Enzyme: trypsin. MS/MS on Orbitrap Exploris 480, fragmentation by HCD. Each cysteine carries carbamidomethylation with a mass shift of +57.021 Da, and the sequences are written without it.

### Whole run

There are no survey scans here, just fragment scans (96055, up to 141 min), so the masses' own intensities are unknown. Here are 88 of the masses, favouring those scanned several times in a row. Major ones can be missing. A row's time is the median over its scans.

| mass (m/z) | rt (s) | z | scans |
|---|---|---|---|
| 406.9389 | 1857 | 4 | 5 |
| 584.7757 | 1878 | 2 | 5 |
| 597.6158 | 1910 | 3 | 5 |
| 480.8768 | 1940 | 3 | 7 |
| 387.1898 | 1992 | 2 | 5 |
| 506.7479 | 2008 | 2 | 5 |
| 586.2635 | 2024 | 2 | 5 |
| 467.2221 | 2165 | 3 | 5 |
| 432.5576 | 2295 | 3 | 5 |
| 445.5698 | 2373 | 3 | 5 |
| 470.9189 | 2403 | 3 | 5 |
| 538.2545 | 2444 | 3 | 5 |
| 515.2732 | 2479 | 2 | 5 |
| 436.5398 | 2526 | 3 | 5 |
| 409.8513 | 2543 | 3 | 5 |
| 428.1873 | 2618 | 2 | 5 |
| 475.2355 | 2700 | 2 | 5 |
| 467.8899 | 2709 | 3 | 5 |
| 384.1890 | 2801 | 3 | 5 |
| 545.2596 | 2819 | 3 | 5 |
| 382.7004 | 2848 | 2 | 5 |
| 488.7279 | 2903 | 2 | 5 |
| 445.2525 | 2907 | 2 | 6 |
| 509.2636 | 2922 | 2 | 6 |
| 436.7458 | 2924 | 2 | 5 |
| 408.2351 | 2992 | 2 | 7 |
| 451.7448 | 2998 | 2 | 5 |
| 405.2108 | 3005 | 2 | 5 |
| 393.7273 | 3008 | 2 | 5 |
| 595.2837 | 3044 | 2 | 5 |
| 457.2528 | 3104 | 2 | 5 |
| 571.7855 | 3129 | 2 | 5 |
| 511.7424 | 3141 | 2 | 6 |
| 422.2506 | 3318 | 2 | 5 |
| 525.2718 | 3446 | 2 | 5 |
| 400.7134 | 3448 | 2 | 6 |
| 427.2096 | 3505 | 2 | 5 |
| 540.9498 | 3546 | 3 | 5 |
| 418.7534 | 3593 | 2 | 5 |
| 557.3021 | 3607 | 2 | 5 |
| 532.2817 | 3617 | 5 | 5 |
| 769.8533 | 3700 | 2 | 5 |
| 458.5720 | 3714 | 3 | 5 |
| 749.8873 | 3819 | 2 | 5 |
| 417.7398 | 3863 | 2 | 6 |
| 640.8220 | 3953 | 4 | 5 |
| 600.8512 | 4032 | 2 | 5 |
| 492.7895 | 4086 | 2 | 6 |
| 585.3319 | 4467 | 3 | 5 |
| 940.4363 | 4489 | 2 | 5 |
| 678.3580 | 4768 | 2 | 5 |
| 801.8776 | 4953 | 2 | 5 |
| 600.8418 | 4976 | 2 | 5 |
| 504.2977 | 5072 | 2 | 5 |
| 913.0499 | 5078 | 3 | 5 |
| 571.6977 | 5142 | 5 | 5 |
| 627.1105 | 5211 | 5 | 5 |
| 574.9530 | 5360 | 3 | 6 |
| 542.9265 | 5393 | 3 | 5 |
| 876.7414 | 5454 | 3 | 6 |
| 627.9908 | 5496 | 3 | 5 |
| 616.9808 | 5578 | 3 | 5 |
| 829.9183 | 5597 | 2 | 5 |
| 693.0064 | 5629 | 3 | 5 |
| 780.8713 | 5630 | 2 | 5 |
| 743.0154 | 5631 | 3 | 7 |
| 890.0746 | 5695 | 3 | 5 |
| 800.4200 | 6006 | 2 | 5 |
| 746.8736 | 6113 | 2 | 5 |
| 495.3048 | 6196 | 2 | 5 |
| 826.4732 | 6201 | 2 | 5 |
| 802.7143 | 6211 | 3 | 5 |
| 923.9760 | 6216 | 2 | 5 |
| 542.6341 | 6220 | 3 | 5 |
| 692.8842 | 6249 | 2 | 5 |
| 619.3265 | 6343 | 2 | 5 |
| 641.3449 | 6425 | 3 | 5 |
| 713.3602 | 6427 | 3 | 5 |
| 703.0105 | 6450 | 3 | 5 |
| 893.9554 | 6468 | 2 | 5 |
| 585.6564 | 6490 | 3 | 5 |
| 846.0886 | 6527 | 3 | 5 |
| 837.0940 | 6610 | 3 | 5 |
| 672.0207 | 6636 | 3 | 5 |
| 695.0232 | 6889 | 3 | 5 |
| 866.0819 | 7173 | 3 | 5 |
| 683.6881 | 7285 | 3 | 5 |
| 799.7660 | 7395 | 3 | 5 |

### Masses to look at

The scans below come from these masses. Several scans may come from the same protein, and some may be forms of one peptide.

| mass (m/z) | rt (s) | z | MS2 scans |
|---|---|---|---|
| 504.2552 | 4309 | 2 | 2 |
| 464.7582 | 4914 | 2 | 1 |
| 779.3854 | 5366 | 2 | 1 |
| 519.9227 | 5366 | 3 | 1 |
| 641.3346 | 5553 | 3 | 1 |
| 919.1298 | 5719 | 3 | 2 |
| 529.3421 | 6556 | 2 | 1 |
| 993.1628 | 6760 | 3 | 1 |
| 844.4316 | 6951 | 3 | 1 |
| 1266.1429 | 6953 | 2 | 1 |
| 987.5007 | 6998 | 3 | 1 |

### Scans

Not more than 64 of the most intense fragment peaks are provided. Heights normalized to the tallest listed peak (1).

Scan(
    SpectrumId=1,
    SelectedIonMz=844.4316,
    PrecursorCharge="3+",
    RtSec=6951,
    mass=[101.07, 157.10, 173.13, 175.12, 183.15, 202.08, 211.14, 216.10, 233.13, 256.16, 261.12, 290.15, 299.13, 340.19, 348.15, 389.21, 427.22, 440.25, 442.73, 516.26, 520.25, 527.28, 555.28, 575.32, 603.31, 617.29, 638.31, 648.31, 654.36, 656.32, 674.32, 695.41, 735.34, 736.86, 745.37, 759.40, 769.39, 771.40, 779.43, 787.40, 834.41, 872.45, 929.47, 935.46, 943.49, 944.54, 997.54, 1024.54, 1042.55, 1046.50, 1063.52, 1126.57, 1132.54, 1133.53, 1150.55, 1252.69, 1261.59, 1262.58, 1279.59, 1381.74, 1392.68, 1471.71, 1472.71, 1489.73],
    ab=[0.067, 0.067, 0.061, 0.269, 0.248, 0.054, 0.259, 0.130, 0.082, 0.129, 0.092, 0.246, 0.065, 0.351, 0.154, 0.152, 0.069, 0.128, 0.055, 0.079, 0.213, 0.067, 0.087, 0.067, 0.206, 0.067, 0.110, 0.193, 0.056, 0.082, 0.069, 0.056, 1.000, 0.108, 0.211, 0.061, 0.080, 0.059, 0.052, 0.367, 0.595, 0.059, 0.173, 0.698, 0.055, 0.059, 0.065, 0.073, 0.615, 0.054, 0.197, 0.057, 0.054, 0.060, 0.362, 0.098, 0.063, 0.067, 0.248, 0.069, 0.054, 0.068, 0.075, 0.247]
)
Candidates: {"VGVPYSPATGLPIESQTVSQMVDR": "very strong"}
Source protein: UvrABC system protein A (uvrA, Q1MGN1, Rhizobium johnstonii)
Fragment assignments:
mz,ion
101.07,immonium Q
157.10,b2
175.12,y1
183.15,internal LP-CO
211.14,internal LP
216.10,internal SQ
233.13,internal PY-CO
256.16,b3
261.12,internal PY
290.15,y2
340.19,internal PIE
348.15,internal PYS
389.21,y3
427.22,internal PIES
440.25,internal PATGL
520.25,y4
555.28,internal PIESQ
575.32,a6
603.31,b6
617.29,internal PYSPAT
648.31,y5
735.34,y6
736.86,y13-NH3++
745.37,y13++
771.40,b8
834.41,y7
872.45,b9
929.47,b10
935.46,y8
1024.54,b11-H2O
1042.55,b11
1046.50,y9-NH3
1063.52,y9
1132.54,y10-H2O
1133.53,y10-NH3
1150.55,y10
1252.69,b13
1279.59,y11
1381.74,b14
1392.68,y12
1471.71,y13-H2O
1472.71,y13-NH3
1489.73,y13

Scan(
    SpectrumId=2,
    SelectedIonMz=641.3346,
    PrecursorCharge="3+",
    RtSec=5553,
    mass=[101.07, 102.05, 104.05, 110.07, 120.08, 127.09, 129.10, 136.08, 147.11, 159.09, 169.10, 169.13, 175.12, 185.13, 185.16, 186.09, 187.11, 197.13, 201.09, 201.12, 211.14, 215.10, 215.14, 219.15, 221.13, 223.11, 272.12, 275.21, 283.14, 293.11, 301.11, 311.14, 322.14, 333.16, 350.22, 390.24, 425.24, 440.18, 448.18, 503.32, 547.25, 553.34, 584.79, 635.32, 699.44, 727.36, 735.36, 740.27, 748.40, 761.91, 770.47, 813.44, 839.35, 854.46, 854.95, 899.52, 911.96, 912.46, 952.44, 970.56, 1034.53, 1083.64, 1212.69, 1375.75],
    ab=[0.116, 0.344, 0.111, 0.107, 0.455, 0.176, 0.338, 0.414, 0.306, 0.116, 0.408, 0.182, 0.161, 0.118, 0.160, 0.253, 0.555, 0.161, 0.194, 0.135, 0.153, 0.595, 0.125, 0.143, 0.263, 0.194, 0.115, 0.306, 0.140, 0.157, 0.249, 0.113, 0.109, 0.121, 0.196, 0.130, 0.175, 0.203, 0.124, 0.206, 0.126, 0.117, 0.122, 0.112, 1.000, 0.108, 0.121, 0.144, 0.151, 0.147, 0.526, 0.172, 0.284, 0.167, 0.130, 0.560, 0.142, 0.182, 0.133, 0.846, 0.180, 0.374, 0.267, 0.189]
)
Candidates: {"VDGQFYEIAEAPVLDKK": "very strong"}
Source protein: UvrABC system protein A (uvrA, Q1MGN1, Rhizobium johnstonii)
Fragment assignments:
mz,ion
101.07,immonium Q
102.05,immonium E
120.08,immonium F
129.10,y1-H2O
136.08,immonium Y
147.11,y1
169.10,internal AP
169.13,internal PV-CO
185.13,internal IA
186.09,internal GQ
187.11,a2
197.13,internal PV
201.09,internal AE
215.10,b2
272.12,b3
275.21,y2
283.14,internal FY-CO
293.11,internal YE
301.11,internal DGQ
311.14,internal FY
333.16,internal GQF
350.22,y6++
390.24,y3
425.24,internal PVLD
440.18,internal FYE
448.18,internal DGQF
503.32,y4
547.25,b5
553.34,internal PVLDK
699.44,y6
761.91,y13++
770.47,y7
839.35,b7
854.46,y15++
899.52,y8
911.96,y16++
912.46,y16++ isotope
952.44,b8
970.56,y9
1083.64,y10
1212.69,y11
1375.75,y12

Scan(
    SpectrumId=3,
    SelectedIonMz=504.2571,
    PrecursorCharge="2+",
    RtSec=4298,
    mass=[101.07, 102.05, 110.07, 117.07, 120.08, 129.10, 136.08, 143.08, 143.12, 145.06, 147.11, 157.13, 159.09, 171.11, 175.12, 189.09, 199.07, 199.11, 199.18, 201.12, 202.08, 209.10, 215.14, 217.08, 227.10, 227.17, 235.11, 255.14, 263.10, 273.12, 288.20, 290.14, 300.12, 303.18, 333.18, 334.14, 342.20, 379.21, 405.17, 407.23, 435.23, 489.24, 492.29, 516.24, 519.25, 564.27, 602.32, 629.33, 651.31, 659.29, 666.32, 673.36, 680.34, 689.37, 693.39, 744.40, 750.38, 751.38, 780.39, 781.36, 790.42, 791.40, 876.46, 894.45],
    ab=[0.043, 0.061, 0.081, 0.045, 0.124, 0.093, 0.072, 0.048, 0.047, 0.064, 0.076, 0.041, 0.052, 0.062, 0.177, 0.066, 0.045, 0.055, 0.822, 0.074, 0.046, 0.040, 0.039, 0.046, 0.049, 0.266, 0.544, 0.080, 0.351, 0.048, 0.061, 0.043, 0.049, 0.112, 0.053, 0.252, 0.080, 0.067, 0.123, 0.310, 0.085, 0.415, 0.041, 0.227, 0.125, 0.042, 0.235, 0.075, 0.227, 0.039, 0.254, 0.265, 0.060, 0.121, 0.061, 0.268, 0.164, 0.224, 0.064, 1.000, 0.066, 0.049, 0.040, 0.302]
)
Candidates: {"DFAALGEAGR via the M+1 peak": "moderate", "ILDFGEGTR": "very weak"}
Source protein: Methionine--tRNA ligase (metG, Q1MGG1, Rhizobium johnstonii), if the peptide is right
Fragment assignments for the leading candidate:
mz,ion
102.05,immonium E
120.08,immonium F
175.12,y1
235.11,a2
263.10,b2
303.18,y3
334.14,b3
405.17,b4
489.24,y5
602.32,y6
673.36,y7
744.40,y8
Probable second peptide in the scan: GSELSNAVVSEYPR/3 at m/z 503.25, with b2 145.06, y3 435.23, y4 564.27, y5 651.31, y6 750.38

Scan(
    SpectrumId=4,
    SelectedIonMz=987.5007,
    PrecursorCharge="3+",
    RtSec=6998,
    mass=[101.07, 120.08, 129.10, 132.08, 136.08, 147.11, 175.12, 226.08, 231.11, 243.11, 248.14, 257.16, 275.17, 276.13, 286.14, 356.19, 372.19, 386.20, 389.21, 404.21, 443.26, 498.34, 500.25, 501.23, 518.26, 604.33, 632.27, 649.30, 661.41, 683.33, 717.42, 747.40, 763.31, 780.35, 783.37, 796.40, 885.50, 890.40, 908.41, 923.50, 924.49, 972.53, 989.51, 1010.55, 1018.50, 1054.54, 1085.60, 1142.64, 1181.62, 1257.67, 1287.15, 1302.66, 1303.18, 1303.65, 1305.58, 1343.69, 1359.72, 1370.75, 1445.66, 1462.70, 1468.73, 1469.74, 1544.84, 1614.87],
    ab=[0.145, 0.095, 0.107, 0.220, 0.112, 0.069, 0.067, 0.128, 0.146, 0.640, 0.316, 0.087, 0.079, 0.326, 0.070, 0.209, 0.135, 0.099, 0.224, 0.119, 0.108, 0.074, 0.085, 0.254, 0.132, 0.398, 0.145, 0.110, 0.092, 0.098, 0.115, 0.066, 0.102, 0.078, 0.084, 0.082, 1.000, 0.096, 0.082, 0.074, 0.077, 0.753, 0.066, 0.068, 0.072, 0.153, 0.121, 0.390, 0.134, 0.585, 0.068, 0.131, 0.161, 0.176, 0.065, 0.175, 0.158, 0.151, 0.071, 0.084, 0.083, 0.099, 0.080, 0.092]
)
Candidates: {"QFLEMMQKPDVDQIDGLSPAISIEQK": "very strong"}
Source protein: UvrABC system protein A (uvrA, Q1MGN1, Rhizobium johnstonii)
Fragment assignments:
mz,ion
101.07,a1
120.08,immonium F
129.10,y1-H2O
147.11,y1
248.14,a2
257.16,y2-H2O
275.17,y2
276.13,b2
286.14,internal IDG
372.19,b3-NH3
386.20,y3-H2O
389.21,b3
404.21,y3
443.26,y8++
500.25,b4-H2O
501.23,b4-NH3
518.26,b4
604.33,y5
632.27,b5-NH3
649.30,b5
717.42,y6
763.31,b6-NH3
780.35,b6
885.50,y8
890.40,b7-H2O
908.41,b7
972.53,y9
1018.50,b8-H2O
1085.60,y10
1142.64,y11
1257.67,y12
1370.75,y13
1445.66,b12-NH3

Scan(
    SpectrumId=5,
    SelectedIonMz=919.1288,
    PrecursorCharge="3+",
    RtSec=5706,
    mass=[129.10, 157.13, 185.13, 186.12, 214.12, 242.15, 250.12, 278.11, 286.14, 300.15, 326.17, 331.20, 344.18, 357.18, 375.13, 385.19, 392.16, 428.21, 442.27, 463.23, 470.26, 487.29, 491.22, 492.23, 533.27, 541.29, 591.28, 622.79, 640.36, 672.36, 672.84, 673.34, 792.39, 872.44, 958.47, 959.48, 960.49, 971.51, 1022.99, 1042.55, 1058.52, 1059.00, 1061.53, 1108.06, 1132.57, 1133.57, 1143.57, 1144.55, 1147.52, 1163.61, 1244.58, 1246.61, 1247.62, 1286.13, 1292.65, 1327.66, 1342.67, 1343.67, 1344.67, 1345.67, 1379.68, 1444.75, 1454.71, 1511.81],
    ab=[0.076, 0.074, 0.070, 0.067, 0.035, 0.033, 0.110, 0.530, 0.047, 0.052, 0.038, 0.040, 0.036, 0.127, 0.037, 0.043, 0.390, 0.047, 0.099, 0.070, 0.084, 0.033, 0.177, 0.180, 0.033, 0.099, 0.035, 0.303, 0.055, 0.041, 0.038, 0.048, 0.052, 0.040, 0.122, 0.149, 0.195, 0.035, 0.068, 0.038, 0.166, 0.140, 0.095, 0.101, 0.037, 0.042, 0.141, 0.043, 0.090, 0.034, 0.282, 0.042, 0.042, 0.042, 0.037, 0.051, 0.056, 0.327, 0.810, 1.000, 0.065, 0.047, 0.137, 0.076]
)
Candidates: {"LADGLAVAEFADKPLPPEETSAGGSANK": "strong"}
Source protein: UvrABC system protein A (uvrA, Q1MGN1, Rhizobium johnstonii)
Fragment assignments:
mz,ion
129.10,y1-H2O
157.13,a2
185.13,b2
242.15,internal GLA
286.14,internal DGL
300.15,b3
357.18,b4
442.27,a5
470.26,b5
533.27,y6
541.29,b6
622.79,y13++
640.36,b7
673.34,y8-H2O
792.39,y9
958.47,y19++
1022.99,y20++
1058.52,y21++
1108.06,y22++
1143.57,y23++
1147.52,y12
1244.58,y13
1286.13,y26++
1454.71,y15
1511.81,b15

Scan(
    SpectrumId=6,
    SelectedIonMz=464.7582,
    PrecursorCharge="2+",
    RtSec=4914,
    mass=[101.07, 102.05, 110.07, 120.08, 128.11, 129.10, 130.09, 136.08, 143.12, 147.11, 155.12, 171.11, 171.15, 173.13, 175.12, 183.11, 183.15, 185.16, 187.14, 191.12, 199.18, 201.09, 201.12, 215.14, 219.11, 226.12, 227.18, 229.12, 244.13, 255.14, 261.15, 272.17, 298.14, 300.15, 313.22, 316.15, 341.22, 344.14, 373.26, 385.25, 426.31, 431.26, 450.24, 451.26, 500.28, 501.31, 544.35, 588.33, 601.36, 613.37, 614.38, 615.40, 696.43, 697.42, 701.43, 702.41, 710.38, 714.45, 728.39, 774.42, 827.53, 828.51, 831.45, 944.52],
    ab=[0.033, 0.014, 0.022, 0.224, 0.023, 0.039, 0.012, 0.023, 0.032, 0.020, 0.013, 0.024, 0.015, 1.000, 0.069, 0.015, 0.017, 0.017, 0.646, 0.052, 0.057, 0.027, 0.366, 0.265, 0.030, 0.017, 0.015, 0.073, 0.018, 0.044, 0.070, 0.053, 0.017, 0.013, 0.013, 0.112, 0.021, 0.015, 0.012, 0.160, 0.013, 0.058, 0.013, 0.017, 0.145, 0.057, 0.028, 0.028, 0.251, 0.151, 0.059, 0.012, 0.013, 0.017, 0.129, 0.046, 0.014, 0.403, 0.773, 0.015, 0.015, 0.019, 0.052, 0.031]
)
Candidates: {"SIDLDLPR": "very strong"}
Source protein: UvrABC system protein A (uvrA, Q1MGN1, Rhizobium johnstonii)
Fragment assignments:
mz,ion
173.13,a2
175.12,y1
183.11,b2-H2O
201.12,b2
229.12,internal ID
255.14,y2-NH3
272.17,y2
298.14,b3-H2O
316.15,b3
344.14,internal DLD
385.25,y3
500.28,y4
613.37,y5
710.38,y6-H2O
728.39,y6
Probable second peptide in the scan: TLIGLGLNK/2 at m/z 464.79, with y1 147.11, b2 215.14, y2 261.15, y4 431.26, y5 544.35, y6 601.36, y7 714.45, y8 827.53

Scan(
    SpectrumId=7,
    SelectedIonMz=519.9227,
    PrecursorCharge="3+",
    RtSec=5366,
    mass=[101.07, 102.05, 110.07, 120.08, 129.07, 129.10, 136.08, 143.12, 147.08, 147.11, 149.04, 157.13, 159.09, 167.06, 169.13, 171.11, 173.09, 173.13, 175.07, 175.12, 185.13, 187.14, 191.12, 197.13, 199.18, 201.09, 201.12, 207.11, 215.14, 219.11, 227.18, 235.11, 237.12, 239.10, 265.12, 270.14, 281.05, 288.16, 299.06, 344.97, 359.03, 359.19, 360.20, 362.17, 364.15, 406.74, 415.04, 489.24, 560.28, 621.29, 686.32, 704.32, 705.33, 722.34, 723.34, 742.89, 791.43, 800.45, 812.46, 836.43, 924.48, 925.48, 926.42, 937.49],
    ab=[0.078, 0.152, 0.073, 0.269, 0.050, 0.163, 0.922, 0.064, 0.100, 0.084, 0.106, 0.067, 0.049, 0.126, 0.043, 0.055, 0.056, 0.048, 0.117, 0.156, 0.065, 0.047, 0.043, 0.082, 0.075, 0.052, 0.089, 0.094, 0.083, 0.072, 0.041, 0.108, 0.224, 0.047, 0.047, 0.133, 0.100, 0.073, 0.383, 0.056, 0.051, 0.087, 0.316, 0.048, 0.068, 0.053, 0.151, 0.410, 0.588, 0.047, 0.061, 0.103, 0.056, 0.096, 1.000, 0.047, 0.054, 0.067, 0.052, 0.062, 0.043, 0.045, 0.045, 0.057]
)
Candidates: {"SSLAFDTIYAEGQR": "strong", "SSLAFDTLYAEGQR": "very weak"}
Source protein: UvrABC system protein A (uvrA, Q1MGN1, Rhizobium johnstonii)
Fragment assignments for the leading candidate:
mz,ion
101.07,immonium Q
102.05,immonium E
120.08,immonium F
136.08,immonium Y
147.08,a2
157.13,internal LA-CO
173.09,internal AE-CO
173.13,internal SL-CO
175.07,b2
175.12,y1
185.13,internal LA
187.14,internal TI-CO
191.12,internal AF-CO
197.13,internal TI-H2O
201.09,internal AE
201.12,internal SL
207.11,internal YA-CO
215.14,internal TI
219.11,internal AF
235.11,internal YA
270.14,b3-H2O
288.16,b3
359.19,b4
360.20,y3
362.17,y6++
364.15,internal FDT
489.24,y4
560.28,y5
621.29,b6
704.32,b7-H2O
705.33,y6-H2O
722.34,b7
723.34,y6
836.43,y7

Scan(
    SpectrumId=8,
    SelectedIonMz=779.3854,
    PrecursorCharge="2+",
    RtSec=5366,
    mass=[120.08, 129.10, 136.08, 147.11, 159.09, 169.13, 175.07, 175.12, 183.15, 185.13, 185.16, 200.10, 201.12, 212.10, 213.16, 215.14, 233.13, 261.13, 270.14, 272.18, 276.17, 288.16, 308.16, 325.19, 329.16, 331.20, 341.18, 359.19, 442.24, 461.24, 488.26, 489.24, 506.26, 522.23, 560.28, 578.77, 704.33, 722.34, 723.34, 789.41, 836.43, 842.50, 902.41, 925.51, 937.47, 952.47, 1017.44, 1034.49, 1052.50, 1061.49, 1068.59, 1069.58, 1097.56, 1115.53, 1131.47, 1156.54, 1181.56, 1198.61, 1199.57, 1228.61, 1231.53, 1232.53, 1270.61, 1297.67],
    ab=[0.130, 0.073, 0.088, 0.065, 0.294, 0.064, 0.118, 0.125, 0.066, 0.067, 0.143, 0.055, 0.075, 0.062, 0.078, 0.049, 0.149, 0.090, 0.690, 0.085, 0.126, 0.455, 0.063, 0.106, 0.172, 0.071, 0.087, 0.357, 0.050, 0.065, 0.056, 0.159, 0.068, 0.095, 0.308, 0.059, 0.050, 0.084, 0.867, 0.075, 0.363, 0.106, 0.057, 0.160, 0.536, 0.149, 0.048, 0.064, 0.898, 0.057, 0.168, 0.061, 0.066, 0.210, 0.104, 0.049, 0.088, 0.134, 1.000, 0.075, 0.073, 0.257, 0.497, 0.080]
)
Same neutral mass as scan 7, at another charge and at about the same time. The peaks in common include scan 7's b3, b4, b7, y1, y4, y5, y6 and y7.
Candidates: {"SSLAFDTIYAEGQR": "strong", "SSLAFDTLYAEGQR": "very weak"}
Source protein: UvrABC system protein A (uvrA, Q1MGN1, Rhizobium johnstonii)
Fragment assignments for the leading candidate:
mz,ion
120.08,immonium F
136.08,immonium Y
175.07,b2
175.12,y1
185.13,internal LA
201.12,internal SL
215.14,internal TI
270.14,b3-H2O
288.16,b3
331.20,a4
341.18,b4-H2O
359.19,b4
489.24,y4
506.26,b5
560.28,y5
704.33,b7-H2O
722.34,b7
723.34,y6
836.43,y7
937.47,y8
1034.49,y9-H2O
1052.50,y9
1181.56,y10-H2O
1199.57,y10
1270.61,y11

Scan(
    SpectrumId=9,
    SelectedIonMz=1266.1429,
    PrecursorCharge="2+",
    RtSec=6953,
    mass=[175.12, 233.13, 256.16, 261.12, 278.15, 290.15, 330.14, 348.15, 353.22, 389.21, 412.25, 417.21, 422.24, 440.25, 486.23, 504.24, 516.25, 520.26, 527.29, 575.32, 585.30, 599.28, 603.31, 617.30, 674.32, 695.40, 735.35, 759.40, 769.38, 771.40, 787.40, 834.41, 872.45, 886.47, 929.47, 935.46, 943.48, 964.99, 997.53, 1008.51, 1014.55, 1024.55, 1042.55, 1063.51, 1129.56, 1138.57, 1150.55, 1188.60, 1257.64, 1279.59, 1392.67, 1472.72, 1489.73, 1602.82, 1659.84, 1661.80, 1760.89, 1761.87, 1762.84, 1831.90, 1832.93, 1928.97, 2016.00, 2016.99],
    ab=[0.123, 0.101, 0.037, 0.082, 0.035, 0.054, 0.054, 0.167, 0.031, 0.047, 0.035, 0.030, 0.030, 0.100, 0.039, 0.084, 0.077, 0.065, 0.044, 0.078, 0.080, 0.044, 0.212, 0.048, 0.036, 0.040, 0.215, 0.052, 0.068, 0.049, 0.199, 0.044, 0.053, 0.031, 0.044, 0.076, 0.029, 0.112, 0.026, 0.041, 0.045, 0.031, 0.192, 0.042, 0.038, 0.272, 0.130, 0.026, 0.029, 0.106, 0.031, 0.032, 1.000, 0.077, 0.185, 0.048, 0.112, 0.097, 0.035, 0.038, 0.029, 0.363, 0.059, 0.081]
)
Same neutral mass as scan 1, at another charge and at about the same time. The peaks in common include that scan's y6, y7, y8, y9, y10, y11, y12 and y13.
Candidates: {"VGVPYSPATGLPIESQTVSQMVDR": "very strong"}
Source protein: UvrABC system protein A (uvrA, Q1MGN1, Rhizobium johnstonii)
Fragment assignments:
mz,ion
175.12,y1
233.13,internal PY-CO
256.16,b3
261.12,internal PY
290.15,y2
330.14,internal PYS-H2O
348.15,internal PYS
353.22,b4
389.21,y3
417.21,internal GVPY
440.25,internal PATGL
520.26,y4
575.32,a6
585.30,b6-H2O
603.31,b6
617.30,internal PYSPAT
735.35,y6
771.40,b8
834.41,y7
872.45,b9
929.47,b10
935.46,y8
964.99,y18++
1008.51,y19++
1014.55,a11
1024.55,b11-H2O
1042.55,b11
1063.51,y9
1129.56,y21-H2O++
1138.57,y21++
1150.55,y10
1257.64,precursor-NH3++
1279.59,y11
1392.67,y12
1472.72,y13-NH3
1489.73,y13
1602.82,y14
1659.84,y15
1760.89,y16
1831.90,y17
1928.97,y18
2016.00,y19
2016.99,y19 isotope

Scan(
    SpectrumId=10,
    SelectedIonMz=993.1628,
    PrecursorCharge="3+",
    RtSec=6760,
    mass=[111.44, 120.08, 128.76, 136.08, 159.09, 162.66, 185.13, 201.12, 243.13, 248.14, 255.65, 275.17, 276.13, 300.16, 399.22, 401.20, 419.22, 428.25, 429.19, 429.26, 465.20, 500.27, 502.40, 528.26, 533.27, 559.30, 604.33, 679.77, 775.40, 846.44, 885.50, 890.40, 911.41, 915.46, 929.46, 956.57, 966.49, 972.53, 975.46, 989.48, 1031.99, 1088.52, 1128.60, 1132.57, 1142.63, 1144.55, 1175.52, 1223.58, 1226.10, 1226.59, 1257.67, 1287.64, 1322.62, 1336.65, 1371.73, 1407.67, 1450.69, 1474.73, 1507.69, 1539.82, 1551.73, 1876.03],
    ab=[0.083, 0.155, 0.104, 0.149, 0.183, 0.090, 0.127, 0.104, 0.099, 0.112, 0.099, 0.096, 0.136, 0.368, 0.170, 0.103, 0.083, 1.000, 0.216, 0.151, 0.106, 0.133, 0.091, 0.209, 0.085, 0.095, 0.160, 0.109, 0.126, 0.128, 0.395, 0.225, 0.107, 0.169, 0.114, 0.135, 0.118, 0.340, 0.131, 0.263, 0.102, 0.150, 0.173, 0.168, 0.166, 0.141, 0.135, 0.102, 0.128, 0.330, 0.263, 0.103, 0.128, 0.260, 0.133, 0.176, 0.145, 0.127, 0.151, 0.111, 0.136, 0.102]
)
Candidates: {"QFLEM(ox)MQKPDVDQIDGLSPAISIEQK via the M+1 peak": "weak", "QFLEMM(ox)QKPDVDQIDGLSPAISIEQK via the M+1 peak": "weak"}
Source protein: UvrABC system protein A (uvrA, Q1MGN1, Rhizobium johnstonii)
Fragment assignments for the leading candidate:
mz,ion
120.08,immonium F
248.14,a2
275.17,y2
276.13,b2
500.27,y4-NH3
604.33,y5
885.50,y8
972.53,y9
1142.63,y11
1257.67,y12

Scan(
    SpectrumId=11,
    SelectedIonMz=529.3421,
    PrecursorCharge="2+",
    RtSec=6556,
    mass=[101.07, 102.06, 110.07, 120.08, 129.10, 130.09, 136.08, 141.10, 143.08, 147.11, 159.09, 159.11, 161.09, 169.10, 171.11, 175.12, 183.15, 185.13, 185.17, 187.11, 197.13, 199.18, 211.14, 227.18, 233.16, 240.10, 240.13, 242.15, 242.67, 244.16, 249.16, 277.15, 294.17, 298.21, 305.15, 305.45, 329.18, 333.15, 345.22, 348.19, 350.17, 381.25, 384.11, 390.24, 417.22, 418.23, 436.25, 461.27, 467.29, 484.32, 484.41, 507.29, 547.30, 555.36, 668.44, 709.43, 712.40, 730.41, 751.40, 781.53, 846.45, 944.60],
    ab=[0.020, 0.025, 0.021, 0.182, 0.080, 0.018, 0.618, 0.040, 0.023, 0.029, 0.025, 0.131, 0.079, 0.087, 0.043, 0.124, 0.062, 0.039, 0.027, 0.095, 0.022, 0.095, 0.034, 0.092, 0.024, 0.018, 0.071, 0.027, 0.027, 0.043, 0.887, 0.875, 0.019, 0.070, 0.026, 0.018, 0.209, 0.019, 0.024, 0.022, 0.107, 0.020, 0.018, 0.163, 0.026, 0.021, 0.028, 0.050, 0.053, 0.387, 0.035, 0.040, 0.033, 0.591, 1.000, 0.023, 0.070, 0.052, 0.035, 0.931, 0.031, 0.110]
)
Candidates: {"LYILAPLVR": "strong", "IYLLAPLVR": "very weak"}
Source protein: UvrABC system protein A (uvrA, Q1MGN1, Rhizobium johnstonii)
Fragment assignments for the leading candidate:
mz,ion
136.08,immonium Y
141.10,internal AP-CO
169.10,internal AP
175.12,y1
183.15,internal PL-CO
185.13,internal LA
199.18,internal IL-CO
211.14,internal PL
227.18,internal IL
242.67,y4++
249.16,a2
277.15,b2
298.21,internal ILA
381.25,internal APLV
390.24,b3
461.27,internal YILA
467.29,y4-NH3
484.32,y4
555.36,y5
668.44,y6
781.53,y7
Probable second peptide in the scan: SVYIGPLPAAA/2 at m/z 529.80, with y2 161.09, b2 187.11, y4 329.18, b3 350.17, y8 709.43, b7 730.41

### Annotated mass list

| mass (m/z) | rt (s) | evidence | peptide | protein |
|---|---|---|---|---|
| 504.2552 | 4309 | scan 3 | DFAALGEAGR via the M+1 peak (uncertain) | metG, if the peptide is right |
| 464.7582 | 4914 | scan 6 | SIDLDLPR | uvrA |
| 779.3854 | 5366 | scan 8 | SSLAFDTIYAEGQR | uvrA |
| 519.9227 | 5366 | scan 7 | SSLAFDTIYAEGQR | uvrA |
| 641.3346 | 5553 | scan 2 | VDGQFYEIAEAPVLDKK | uvrA |
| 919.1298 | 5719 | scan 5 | LADGLAVAEFADKPLPPEETSAGGSANK | uvrA |
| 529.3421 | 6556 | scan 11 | LYILAPLVR | uvrA |
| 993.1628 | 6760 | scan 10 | QFLEM(ox)MQKPDVDQIDGLSPAISIEQK via the M+1 peak (site uncertain) | uvrA |
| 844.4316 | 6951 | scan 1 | VGVPYSPATGLPIESQTVSQMVDR | uvrA |
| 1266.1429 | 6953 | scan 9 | VGVPYSPATGLPIESQTVSQMVDR | uvrA |
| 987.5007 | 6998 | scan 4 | QFLEMMQKPDVDQIDGLSPAISIEQK | uvrA |

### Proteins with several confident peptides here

- Scans 1, 2, 4, 5, 6, 7, 8, 9, 10 and 11: 7 peptides of UvrABC system protein A (uvrA, Q1MGN1, Rhizobium johnstonii). These scans cover residues 19-26, 41-54, 66-91, 118-141, 151-159, 182-198 and 230-257 of its 973 residues.